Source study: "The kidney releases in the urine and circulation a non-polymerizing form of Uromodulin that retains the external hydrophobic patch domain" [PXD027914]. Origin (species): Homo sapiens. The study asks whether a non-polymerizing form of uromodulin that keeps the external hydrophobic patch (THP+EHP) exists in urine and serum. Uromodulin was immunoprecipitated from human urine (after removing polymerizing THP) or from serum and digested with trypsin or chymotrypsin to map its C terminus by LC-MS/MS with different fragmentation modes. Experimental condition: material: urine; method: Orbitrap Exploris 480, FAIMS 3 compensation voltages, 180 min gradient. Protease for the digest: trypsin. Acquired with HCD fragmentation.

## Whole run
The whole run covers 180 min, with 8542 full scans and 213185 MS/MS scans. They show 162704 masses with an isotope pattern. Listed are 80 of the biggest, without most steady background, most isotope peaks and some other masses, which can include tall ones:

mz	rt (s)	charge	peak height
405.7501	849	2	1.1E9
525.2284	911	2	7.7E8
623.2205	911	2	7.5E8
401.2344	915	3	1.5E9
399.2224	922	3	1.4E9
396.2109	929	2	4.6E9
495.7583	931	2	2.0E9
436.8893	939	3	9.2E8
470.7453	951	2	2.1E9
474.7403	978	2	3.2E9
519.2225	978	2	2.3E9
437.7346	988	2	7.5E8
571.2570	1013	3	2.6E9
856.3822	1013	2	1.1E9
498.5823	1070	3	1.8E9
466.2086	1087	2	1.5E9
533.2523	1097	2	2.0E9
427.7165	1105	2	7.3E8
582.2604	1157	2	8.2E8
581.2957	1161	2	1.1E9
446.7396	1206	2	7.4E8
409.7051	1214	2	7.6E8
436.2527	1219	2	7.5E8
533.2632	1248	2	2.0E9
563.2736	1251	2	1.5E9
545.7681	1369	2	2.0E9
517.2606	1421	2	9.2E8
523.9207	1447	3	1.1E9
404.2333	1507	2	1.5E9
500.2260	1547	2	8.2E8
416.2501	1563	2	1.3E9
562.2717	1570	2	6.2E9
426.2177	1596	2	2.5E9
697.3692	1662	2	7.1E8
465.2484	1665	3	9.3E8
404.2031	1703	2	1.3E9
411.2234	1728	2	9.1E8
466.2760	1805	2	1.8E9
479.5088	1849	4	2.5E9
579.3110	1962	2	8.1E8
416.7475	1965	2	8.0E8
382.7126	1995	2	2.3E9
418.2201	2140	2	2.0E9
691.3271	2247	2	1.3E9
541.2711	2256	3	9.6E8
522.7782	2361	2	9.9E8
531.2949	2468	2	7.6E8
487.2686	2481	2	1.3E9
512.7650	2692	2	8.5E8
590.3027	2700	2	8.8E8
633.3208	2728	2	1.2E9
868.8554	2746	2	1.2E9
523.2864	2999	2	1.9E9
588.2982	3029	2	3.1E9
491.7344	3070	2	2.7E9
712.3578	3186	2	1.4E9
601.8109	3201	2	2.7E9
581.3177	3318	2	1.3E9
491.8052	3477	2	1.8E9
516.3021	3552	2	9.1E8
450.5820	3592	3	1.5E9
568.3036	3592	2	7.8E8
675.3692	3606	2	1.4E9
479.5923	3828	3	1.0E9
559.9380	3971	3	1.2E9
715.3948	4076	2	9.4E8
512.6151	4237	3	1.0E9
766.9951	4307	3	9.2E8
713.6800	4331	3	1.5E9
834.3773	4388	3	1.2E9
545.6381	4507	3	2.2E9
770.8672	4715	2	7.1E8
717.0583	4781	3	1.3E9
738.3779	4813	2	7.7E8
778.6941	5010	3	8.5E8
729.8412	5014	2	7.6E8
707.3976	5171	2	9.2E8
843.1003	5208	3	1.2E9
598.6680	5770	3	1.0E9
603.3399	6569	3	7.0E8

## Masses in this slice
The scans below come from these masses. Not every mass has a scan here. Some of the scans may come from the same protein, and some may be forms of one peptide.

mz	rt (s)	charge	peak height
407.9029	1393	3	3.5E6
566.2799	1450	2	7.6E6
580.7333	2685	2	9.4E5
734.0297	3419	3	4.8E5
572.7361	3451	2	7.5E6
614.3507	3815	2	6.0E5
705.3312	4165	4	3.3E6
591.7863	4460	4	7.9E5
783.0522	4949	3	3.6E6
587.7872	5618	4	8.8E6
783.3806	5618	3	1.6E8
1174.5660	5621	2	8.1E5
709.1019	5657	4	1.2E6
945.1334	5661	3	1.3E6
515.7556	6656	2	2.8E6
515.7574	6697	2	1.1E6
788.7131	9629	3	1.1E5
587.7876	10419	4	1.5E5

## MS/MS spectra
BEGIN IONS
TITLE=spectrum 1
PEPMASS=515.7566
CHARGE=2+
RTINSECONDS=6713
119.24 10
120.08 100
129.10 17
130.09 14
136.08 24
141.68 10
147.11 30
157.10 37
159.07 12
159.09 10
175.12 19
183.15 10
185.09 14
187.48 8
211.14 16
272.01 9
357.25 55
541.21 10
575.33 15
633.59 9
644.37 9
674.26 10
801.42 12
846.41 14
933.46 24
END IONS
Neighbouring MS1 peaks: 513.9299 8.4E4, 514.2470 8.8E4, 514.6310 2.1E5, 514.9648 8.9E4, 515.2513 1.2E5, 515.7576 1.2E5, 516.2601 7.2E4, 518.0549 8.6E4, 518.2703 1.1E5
Peak assignments: 147.11: y(1), 846.41: y(7), 933.46: y(8), 185.09: b(2), 129.10: y(1)-H2O, 130.09: y(1)-NH3, 157.10: a(2)
Shortlist:
1. PSEDEVLNK	more likely than not

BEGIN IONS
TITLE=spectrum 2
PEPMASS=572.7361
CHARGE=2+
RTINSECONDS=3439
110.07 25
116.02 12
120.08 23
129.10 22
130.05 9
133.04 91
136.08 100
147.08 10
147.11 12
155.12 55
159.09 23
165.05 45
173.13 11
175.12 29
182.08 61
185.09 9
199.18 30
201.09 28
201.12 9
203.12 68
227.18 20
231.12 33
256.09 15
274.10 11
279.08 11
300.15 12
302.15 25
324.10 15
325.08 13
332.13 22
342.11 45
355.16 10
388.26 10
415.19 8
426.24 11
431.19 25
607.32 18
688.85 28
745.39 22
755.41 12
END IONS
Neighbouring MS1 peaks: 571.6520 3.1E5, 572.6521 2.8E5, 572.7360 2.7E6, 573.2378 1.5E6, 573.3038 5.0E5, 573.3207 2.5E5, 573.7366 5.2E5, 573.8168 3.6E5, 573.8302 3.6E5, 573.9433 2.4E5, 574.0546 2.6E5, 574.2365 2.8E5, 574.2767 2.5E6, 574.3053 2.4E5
Peak assignments: 182.08: y(1), 342.11: y(2), 231.12: b(2), 302.15: b(3), 431.19: b(4), 324.10: y(2)-H2O, 203.12: a(2), 256.09: internal DGT-H2O, 274.10: internal DGT, 300.15: internal AEV, 332.13: internal MAE, 133.04: Imm-C(cam), 136.08: Imm-Y
Shortlist:
1. VMAEVDGTC(+57.02)Y	almost certain

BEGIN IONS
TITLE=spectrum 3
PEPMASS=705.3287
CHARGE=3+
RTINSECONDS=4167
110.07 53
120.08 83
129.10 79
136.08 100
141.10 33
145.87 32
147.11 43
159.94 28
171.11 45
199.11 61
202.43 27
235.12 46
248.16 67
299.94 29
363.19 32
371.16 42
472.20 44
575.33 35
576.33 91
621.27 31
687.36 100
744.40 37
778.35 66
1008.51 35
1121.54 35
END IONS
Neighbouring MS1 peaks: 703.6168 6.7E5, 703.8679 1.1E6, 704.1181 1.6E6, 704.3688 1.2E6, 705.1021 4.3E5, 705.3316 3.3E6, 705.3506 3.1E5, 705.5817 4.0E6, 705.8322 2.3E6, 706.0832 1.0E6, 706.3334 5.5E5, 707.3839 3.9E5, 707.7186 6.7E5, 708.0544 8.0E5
Peak assignments: 147.11: y(1), 248.16: y(2), 1008.51: y(8), 199.11: b(2), 472.20: b(5), 129.10: y(1)-H2O, 171.11: a(2), 235.12: internal PH, 371.16: internal PASD, 110.07: Imm-H, 120.08: Imm-F, 136.08: Imm-Y
Shortlist:
1. TPASDPHGDN(+0.98)LTYSVFYTK	highly likely

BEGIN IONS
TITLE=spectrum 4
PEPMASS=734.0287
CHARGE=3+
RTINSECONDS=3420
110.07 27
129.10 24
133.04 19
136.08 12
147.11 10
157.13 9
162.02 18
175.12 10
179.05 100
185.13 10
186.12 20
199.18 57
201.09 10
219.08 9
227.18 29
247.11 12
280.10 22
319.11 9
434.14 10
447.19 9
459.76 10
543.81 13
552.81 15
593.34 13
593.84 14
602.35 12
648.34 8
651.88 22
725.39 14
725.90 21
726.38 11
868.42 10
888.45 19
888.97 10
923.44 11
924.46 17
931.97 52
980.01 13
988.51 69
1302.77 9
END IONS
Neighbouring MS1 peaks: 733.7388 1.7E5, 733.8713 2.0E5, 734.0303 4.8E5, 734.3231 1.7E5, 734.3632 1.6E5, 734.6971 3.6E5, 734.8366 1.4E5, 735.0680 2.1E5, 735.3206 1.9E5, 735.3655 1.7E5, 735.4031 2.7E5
Peak assignments: 179.05: y(1), 280.10: y(2), 185.13: b(2), 459.76: b(9)^2+, 552.81: b(11)^2+, 602.35: b(12)^2+, 1302.77: b(13), 651.88: b(13)^2+, 725.39: b(14)^2+, 319.11: y(3)-H2O, 434.14: y(4)-H2O, 543.81: b(11)-H2O^2+, 593.34: b(12)-H2O^2+, 157.13: a(2), 447.19: internal VM(+15.99)AE, 110.07: Imm-H, 133.04: Imm-C(cam), 593.84: b(12)-H2O^2+ M+1
Shortlist:
1. LAGKPTHVNVSVVM(+15.99)AEVDGTC(+57.02)	highly likely

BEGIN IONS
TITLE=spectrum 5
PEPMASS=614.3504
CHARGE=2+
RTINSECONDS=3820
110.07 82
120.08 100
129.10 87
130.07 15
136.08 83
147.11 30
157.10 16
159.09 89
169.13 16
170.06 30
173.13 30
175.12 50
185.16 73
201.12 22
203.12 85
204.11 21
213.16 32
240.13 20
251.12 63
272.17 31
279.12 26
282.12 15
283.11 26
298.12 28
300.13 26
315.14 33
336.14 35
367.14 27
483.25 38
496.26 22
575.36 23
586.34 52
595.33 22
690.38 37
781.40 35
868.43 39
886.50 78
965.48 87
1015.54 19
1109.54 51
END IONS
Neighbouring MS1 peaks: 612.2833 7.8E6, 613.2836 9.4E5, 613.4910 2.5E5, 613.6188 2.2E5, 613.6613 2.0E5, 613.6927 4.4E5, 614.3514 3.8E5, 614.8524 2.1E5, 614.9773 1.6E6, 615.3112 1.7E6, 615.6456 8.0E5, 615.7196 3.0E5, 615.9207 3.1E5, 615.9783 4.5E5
Peak assignments: 175.12: y(1), 575.36: y(5), 690.38: y(6), 886.50: y(8), 1015.54: y(9), 213.16: b(2), 185.16: a(2)
Shortlist:
1. LVEPVDTLSVR	almost certain

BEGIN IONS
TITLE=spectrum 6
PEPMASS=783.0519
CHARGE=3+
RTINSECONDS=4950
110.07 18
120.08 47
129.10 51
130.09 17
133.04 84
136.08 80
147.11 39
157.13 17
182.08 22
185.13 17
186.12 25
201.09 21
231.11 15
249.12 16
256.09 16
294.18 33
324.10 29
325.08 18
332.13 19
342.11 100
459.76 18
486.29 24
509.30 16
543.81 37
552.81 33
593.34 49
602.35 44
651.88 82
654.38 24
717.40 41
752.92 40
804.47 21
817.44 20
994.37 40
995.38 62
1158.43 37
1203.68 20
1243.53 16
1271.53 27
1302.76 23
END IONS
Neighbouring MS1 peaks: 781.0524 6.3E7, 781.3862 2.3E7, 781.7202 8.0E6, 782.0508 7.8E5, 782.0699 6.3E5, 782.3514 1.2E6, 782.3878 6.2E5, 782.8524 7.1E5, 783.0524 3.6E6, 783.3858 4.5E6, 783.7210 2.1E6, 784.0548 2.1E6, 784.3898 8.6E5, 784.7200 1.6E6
Against scan 4, this peptide measures about 147.07 Da heavier. Shared peaks include scan 4's b(2), b(9)^2+, b(11)^2+, b(12)^2+, b(13) and b(13)^2+.
Peak assignments: 182.08: y(1), 342.11: y(2), 1243.53: y(11), 185.13: b(2), 804.47: b(8), 459.76: b(9)^2+, 509.30: b(10)^2+, 552.81: b(11)^2+, 1203.68: b(12), 602.35: b(12)^2+, 1302.76: b(13), 651.88: b(13)^2+, 717.40: b(14)^2+, 752.92: b(15)^2+, 817.44: b(16)^2+, 324.10: y(2)-H2O, 543.81: b(11)-H2O^2+, 593.34: b(12)-H2O^2+, 157.13: a(2), 186.12: internal GK, 201.09: internal AE, 231.11: internal VM, 332.13: internal MAE, 110.07: Imm-H, 133.04: Imm-C(cam), 136.08: Imm-Y
Shortlist:
1. LAGKPTHVNVSVVMAEVDGTC(+57.02)Y	almost certain

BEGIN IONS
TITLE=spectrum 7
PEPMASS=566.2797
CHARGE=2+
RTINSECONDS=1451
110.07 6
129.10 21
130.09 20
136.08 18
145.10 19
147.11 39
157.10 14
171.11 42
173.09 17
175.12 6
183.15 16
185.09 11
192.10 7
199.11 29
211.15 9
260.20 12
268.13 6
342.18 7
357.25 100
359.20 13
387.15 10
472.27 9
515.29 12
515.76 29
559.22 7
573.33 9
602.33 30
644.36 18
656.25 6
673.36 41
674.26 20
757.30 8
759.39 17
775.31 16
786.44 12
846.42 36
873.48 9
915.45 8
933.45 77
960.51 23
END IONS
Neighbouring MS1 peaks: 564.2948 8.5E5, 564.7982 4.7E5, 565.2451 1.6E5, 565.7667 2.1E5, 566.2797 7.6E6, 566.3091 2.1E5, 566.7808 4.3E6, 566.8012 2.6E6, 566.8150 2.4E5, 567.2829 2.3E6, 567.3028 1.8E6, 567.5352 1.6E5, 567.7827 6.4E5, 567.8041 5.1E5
Peak assignments: 147.11: y(1), 357.25: y(3), 759.39: y(7), 846.42: y(8), 933.45: y(9), 515.76: y(10)^2+, 199.11: b(2), 775.31: b(8), 129.10: y(1)-H2O, 130.09: y(1)-NH3, 915.45: y(9)-H2O, 268.13: b(3)-H2O, 757.30: b(8)-H2O, 171.11: a(2), 157.10: internal PS-CO, 183.15: internal LP-CO, 185.09: internal PS, 211.15: internal LP
Shortlist:
1. TPSSEESGLPK	more likely than not
2. TPSSEESGPLK	less likely

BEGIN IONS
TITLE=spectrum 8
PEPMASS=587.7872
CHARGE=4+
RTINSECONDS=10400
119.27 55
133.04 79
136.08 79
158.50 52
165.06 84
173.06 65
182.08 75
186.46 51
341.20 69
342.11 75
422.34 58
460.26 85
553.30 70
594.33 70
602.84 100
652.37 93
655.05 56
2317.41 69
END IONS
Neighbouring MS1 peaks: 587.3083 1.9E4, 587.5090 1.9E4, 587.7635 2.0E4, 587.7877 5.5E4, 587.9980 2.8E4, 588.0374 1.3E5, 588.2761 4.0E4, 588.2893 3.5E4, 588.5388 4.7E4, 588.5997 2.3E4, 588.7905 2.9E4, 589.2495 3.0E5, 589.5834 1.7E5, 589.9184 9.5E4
Against scan 6, the neutral mass is about 0.99 Da heavier. Shared peaks include that scan's y(1) and y(2). Shifted by that mass, divided by the ion's charge: that scan's b(9)^2+ to 460.26, b(11)^2+ to 553.30, b(12)^2+ to 602.84, b(13)^2+ to 652.37.
Peak assignments: 182.08: y(1), 342.11: y(2), 460.26: b(9)^2+, 553.30: b(11)^2+, 602.84: b(12)^2+, 652.37: b(13)^2+, 594.33: b(12)-NH3^2+, 173.06: internal DG, 133.04: Imm-C(cam), 136.08: Imm-Y
Shortlist:
1. LAGKPTHVN(+0.98)VSVVMAEVDGTC(+57.02)Y	more likely than not

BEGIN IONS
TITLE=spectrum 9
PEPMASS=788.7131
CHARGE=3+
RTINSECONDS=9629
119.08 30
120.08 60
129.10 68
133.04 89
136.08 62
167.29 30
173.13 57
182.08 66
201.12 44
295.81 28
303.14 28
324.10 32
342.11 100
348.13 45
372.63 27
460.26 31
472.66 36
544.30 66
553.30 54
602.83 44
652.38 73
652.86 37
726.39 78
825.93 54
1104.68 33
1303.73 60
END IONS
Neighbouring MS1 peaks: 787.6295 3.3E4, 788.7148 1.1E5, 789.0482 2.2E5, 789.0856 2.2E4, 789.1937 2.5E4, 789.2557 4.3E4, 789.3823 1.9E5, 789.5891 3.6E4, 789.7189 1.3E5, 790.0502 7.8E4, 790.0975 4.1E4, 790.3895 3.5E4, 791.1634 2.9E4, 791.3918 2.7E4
Relative to scan 6, this peptide measures about 16.98 Da heavier. Recurring here: scan 6's y(1) and y(2). Shifted by that mass, divided by the ion's charge: scan 6's b(16)^2+ to 825.93.
Peak assignments: 182.08: y(1), 342.11: y(2), 460.26: b(9)^2+, 553.30: b(11)^2+, 602.83: b(12)^2+, 1303.73: b(13), 652.38: b(13)^2+, 825.93: b(16)^2+, 324.10: y(2)-H2O, 544.30: b(11)-H2O^2+, 133.04: Imm-C(cam), 136.08: Imm-Y
Shortlist:
1. LAGKPTHVN(+0.98)VSVVM(+15.99)AEVDGTC(+57.02)Y	more likely than not

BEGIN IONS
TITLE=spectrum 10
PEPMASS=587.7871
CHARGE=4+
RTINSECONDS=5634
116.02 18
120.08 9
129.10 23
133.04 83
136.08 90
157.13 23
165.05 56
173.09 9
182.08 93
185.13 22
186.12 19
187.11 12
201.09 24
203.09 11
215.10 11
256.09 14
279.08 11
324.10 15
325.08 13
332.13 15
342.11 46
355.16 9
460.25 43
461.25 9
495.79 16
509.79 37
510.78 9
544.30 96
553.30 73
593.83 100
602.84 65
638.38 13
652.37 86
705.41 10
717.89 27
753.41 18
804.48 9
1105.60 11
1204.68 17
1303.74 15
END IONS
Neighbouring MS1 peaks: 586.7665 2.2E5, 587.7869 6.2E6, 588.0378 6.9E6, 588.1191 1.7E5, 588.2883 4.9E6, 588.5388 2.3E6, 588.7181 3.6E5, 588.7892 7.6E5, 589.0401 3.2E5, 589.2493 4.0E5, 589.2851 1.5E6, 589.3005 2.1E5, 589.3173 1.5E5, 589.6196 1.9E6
Against scan 6, this peptide measures about 0.99 Da heavier. The peaks in common include that scan's b(2), b(8), y(1) and y(2). Shifted by that mass, divided by the ion's charge: that scan's b(9)^2+ to 460.25, b(10)^2+ to 509.79, b(11)^2+ to 553.30, b(12) to 1204.68, b(12)^2+ to 602.84.
Peak assignments: 182.08: y(1), 342.11: y(2), 185.13: b(2), 705.41: b(7), 804.48: b(8), 460.25: b(9)^2+, 509.79: b(10)^2+, 1105.60: b(11), 553.30: b(11)^2+, 1204.68: b(12), 602.84: b(12)^2+, 1303.74: b(13), 652.37: b(13)^2+, 717.89: b(14)^2+, 753.41: b(15)^2+, 324.10: y(2)-H2O, 544.30: b(11)-H2O^2+, 593.83: b(12)-H2O^2+, 157.13: a(2), 173.09: internal AE-CO, 186.12: internal GK, 187.11: internal VS, 201.09: internal AE, 203.09: internal MA, 215.10: internal VN(+0.98), 332.13: internal MAE, 133.04: Imm-C(cam), 136.08: Imm-Y
Shortlist:
1. LAGKPTHVN(+0.98)VSVVMAEVDGTC(+57.02)Y	almost certain

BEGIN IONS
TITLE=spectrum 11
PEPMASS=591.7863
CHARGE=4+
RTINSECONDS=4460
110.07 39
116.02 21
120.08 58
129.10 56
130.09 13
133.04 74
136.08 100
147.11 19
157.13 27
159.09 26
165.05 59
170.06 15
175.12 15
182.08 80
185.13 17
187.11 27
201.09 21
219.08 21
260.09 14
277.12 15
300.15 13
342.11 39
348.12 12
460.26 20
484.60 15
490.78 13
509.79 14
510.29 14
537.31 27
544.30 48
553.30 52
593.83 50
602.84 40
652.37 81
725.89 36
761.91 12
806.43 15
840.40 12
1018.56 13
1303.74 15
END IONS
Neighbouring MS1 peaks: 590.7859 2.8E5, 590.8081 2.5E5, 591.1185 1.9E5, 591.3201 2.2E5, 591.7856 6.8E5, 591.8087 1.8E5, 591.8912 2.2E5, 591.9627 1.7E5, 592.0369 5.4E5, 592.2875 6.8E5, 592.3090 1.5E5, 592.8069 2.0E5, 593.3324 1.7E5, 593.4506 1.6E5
Relative to scan 10, the neutral mass is about 16.00 Da heavier. Recurring here: scan 10's b(9)^2+, b(10)^2+, b(11)^2+, b(12)^2+, b(13), b(13)^2+, y(1) and y(2). Shifted by that mass, divided by the ion's charge: scan 10's b(14)^2+ to 725.89.
Peak assignments: 182.08: y(1), 342.11: y(2), 185.13: b(2), 460.26: b(9)^2+, 1018.56: b(10), 509.79: b(10)^2+, 553.30: b(11)^2+, 602.84: b(12)^2+, 1303.74: b(13), 652.37: b(13)^2+, 725.89: b(14)^2+, 544.30: b(11)-H2O^2+, 593.83: b(12)-H2O^2+, 157.13: a(2), 187.11: internal VS, 201.09: internal AE, 219.08: internal M(+15.99)A, 300.15: internal AEV, 348.12: internal M(+15.99)AE, 110.07: Imm-H, 133.04: Imm-C(cam), 136.08: Imm-Y, 510.29: b(10)^2+ M+1
Shortlist:
1. LAGKPTHVN(+0.98)VSVVM(+15.99)AEVDGTC(+57.02)Y	more likely than not

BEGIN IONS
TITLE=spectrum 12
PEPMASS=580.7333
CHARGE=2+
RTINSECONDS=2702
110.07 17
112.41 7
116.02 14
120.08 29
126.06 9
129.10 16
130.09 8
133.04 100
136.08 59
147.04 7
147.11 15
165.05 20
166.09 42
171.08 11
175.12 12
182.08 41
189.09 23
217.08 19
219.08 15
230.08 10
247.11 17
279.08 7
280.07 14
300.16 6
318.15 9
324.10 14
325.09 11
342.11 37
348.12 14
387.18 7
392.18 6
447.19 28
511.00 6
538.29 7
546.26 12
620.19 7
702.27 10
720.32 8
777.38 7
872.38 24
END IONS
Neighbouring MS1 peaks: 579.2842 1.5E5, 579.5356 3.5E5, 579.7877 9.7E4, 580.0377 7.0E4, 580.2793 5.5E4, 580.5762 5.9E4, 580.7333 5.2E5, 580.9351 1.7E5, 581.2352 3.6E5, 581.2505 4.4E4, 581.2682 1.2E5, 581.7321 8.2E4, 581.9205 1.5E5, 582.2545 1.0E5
Against scan 2, the neutral mass is about 15.99 Da heavier. Recurring here: that scan's y(1) and y(2). Shifted by that mass: scan 2's b(2) to 247.11, b(3) to 318.15, b(4) to 447.19.
Peak assignments: 182.08: y(1), 342.11: y(2), 247.11: b(2), 318.15: b(3), 447.19: b(4), 546.26: b(5), 324.10: y(2)-H2O, 300.16: internal AEV, 348.12: internal M(+15.99)AE, 133.04: Imm-C(cam), 136.08: Imm-Y
Shortlist:
1. VM(+15.99)AEVDGTC(+57.02)Y	almost certain

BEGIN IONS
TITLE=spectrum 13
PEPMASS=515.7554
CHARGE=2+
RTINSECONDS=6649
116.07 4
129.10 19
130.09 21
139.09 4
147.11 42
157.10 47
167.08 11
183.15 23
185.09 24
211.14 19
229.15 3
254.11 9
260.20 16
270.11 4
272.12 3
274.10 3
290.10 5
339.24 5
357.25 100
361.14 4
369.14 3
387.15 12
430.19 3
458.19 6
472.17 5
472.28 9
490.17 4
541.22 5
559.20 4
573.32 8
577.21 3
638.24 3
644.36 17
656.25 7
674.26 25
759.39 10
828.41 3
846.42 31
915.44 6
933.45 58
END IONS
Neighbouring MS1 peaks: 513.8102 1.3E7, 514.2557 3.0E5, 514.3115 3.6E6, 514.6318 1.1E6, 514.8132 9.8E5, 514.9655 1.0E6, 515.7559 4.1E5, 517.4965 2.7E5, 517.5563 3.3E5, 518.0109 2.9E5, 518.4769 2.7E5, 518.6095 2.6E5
Peak assignments: 147.11: y(1), 260.20: y(2), 357.25: y(3), 759.39: y(7), 846.42: y(8), 933.45: y(9), 185.09: b(2), 272.12: b(3), 674.26: b(7), 129.10: y(1)-H2O, 130.09: y(1)-NH3, 339.24: y(3)-H2O, 828.41: y(8)-H2O, 915.44: y(9)-H2O, 167.08: b(2)-H2O, 254.11: b(3)-H2O, 656.25: b(7)-H2O, 157.10: a(2), 183.15: internal PL-CO, 211.14: internal PL, 274.10: internal ESG
Shortlist:
1. PSSEESGPLK	about even
2. PSSEESGLPK	less likely

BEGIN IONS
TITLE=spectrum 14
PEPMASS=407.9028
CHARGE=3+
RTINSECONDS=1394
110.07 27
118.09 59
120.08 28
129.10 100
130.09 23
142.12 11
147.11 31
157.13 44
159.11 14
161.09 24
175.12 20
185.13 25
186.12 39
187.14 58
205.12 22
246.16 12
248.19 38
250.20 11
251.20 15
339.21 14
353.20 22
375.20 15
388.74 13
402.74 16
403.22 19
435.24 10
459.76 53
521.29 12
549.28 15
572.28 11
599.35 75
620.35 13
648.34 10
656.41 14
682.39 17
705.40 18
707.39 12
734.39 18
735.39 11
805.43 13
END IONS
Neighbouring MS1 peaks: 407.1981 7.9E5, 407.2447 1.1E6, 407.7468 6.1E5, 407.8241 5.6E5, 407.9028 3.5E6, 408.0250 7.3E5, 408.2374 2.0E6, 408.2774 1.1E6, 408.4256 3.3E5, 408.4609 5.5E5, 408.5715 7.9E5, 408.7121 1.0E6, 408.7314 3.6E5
Compared with scan 6, the neutral mass is about 1125.45 Da lighter. Shared peaks include that scan's b(2) and b(9)^2+. Shifted by that mass: scan 6's y(11) to 118.09 (y(1) here).
Peak assignments: 118.09: y(1), 205.12: y(2), 185.13: b(2), 705.40: b(7), 353.20: b(7)^2+, 402.74: b(8)^2+, 459.76: b(9)^2+, 157.13: a(2), 435.24: internal PTHV, 549.28: internal PTHVN, 648.34: internal PTHVNV, 110.07: Imm-H
Shortlist:
1. LAGKPTHVNVSV	almost certain

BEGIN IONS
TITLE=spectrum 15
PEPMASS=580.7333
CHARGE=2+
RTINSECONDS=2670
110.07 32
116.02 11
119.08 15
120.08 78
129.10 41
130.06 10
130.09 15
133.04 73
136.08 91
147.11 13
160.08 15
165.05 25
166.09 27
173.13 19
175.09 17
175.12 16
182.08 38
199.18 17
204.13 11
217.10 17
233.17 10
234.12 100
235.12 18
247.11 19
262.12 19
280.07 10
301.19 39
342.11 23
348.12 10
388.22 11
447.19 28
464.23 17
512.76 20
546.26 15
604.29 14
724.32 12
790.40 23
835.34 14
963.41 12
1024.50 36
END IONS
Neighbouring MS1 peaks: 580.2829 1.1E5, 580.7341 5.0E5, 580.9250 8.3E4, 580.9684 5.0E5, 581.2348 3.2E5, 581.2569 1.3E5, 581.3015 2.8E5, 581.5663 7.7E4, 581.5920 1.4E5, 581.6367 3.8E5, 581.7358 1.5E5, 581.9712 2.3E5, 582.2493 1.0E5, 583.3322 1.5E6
The same precursor as scan 12. Shared peaks include scan 12's b(2), b(4), b(5), y(1) and y(2).
Peak assignments: 182.08: y(1), 342.11: y(2), 247.11: b(2), 447.19: b(4), 546.26: b(5), 348.12: internal M(+15.99)AE, 133.04: Imm-C(cam), 136.08: Imm-Y
Shortlist:
1. VM(+15.99)AEVDGTC(+57.02)Y	highly likely

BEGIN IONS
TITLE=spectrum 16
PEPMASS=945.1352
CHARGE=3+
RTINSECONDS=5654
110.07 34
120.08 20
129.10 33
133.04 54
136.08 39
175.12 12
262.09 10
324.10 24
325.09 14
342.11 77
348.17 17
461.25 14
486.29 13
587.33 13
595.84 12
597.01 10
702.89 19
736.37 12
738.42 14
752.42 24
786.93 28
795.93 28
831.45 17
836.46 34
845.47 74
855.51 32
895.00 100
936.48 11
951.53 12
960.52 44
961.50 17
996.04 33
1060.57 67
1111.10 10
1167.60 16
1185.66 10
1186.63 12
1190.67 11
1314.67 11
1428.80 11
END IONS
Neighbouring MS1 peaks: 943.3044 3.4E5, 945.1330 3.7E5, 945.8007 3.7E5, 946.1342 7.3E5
Against scan 10, this peptide measures about 485.26 Da heavier. The peaks in common include that scan's y(2). Moved by the same mass, divided by the ion's charge: that scan's b(7) to 1190.67 (b(11) here), b(9)^2+ to 702.89 (b(13)^2+ here), b(10)^2+ to 752.42 (b(14)^2+ here), b(11)^2+ to 795.93 (b(15)^2+ here), b(12)^2+ to 845.47 (b(16)^2+ here).
Peak assignments: 342.11: y(2), 855.51: b(8), 1190.67: b(11), 595.84: b(11)^2+, 702.89: b(13)^2+, 752.42: b(14)^2+, 795.93: b(15)^2+, 845.47: b(16)^2+, 895.00: b(17)^2+, 960.52: b(18)^2+, 996.04: b(19)^2+, 1060.57: b(20)^2+, 1167.60: b(22)^2+, 324.10: y(2)-H2O, 786.93: b(15)-H2O^2+, 836.46: b(16)-H2O^2+, 951.53: b(18)-H2O^2+, 262.09: internal TC(+57.02), 110.07: Imm-H, 133.04: Imm-C(cam), 136.08: Imm-Y
Shortlist:
1. TIDRLAGKPTHVN(+0.98)VSVVMAEVDGTC(+57.02)Y	highly likely

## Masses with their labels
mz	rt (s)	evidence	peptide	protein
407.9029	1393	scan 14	LAGKPTHVNVSV	IGHA1 (or a close relative)
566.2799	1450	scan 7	TPSSEESGLPK (uncertain)	CHAT, if the peptide is right
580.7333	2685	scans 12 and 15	VM(+15.99)AEVDGTC(+57.02)Y	IGHA1
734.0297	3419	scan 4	LAGKPTHVNVSVVM(+15.99)AEVDGTC(+57.02)	IGHA1
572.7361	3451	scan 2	VMAEVDGTC(+57.02)Y	IGHA1
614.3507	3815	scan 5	LVEPVDTLSVR	NEO1
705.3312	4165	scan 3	TPASDPHGDN(+0.98)LTYSVFYTK	NEO1
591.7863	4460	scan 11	LAGKPTHVN(+0.98)VSVVM(+15.99)AEVDGTC(+57.02)Y (uncertain)	IGHA1, if the peptide is right
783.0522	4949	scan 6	LAGKPTHVNVSVVMAEVDGTC(+57.02)Y	IGHA1
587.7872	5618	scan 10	LAGKPTHVN(+0.98)VSVVMAEVDGTC(+57.02)Y	IGHA1
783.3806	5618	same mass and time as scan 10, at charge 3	LAGKPTHVN(+0.98)VSVVMAEVDGTC(+57.02)Y	IGHA1
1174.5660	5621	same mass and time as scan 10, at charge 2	LAGKPTHVN(+0.98)VSVVMAEVDGTC(+57.02)Y	IGHA1
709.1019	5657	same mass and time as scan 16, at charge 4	TIDRLAGKPTHVN(+0.98)VSVVMAEVDGTC(+57.02)Y	IGHA1
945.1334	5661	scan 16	TIDRLAGKPTHVN(+0.98)VSVVMAEVDGTC(+57.02)Y	IGHA1
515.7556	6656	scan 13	PSSEESGPLK (only a guess)	-
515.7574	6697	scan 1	PSEDEVLNK (uncertain)	-
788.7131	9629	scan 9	LAGKPTHVN(+0.98)VSVVM(+15.99)AEVDGTC(+57.02)Y (uncertain)	IGHA1, if the peptide is right
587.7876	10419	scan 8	LAGKPTHVN(+0.98)VSVVMAEVDGTC(+57.02)Y (uncertain)	IGHA1, if the peptide is right

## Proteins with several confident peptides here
- Scans 2, 4, 6, 10, 12, 14, 15 and 16: 5 peptides of Isoform 1 of Immunoglobulin heavy constant alpha 1 (IGHA1, P01876-1). These scans cover residues 328-353 of its 353 residues. 1 of the peptides could also come from a close relative. Scans 8, 9 and 11 may belong here too.
- Scans 3 and 5: 2 peptides of Neogenin (NEO1, Q92859). These scans cover residues 56-66 and 461-479 of its 1461 residues.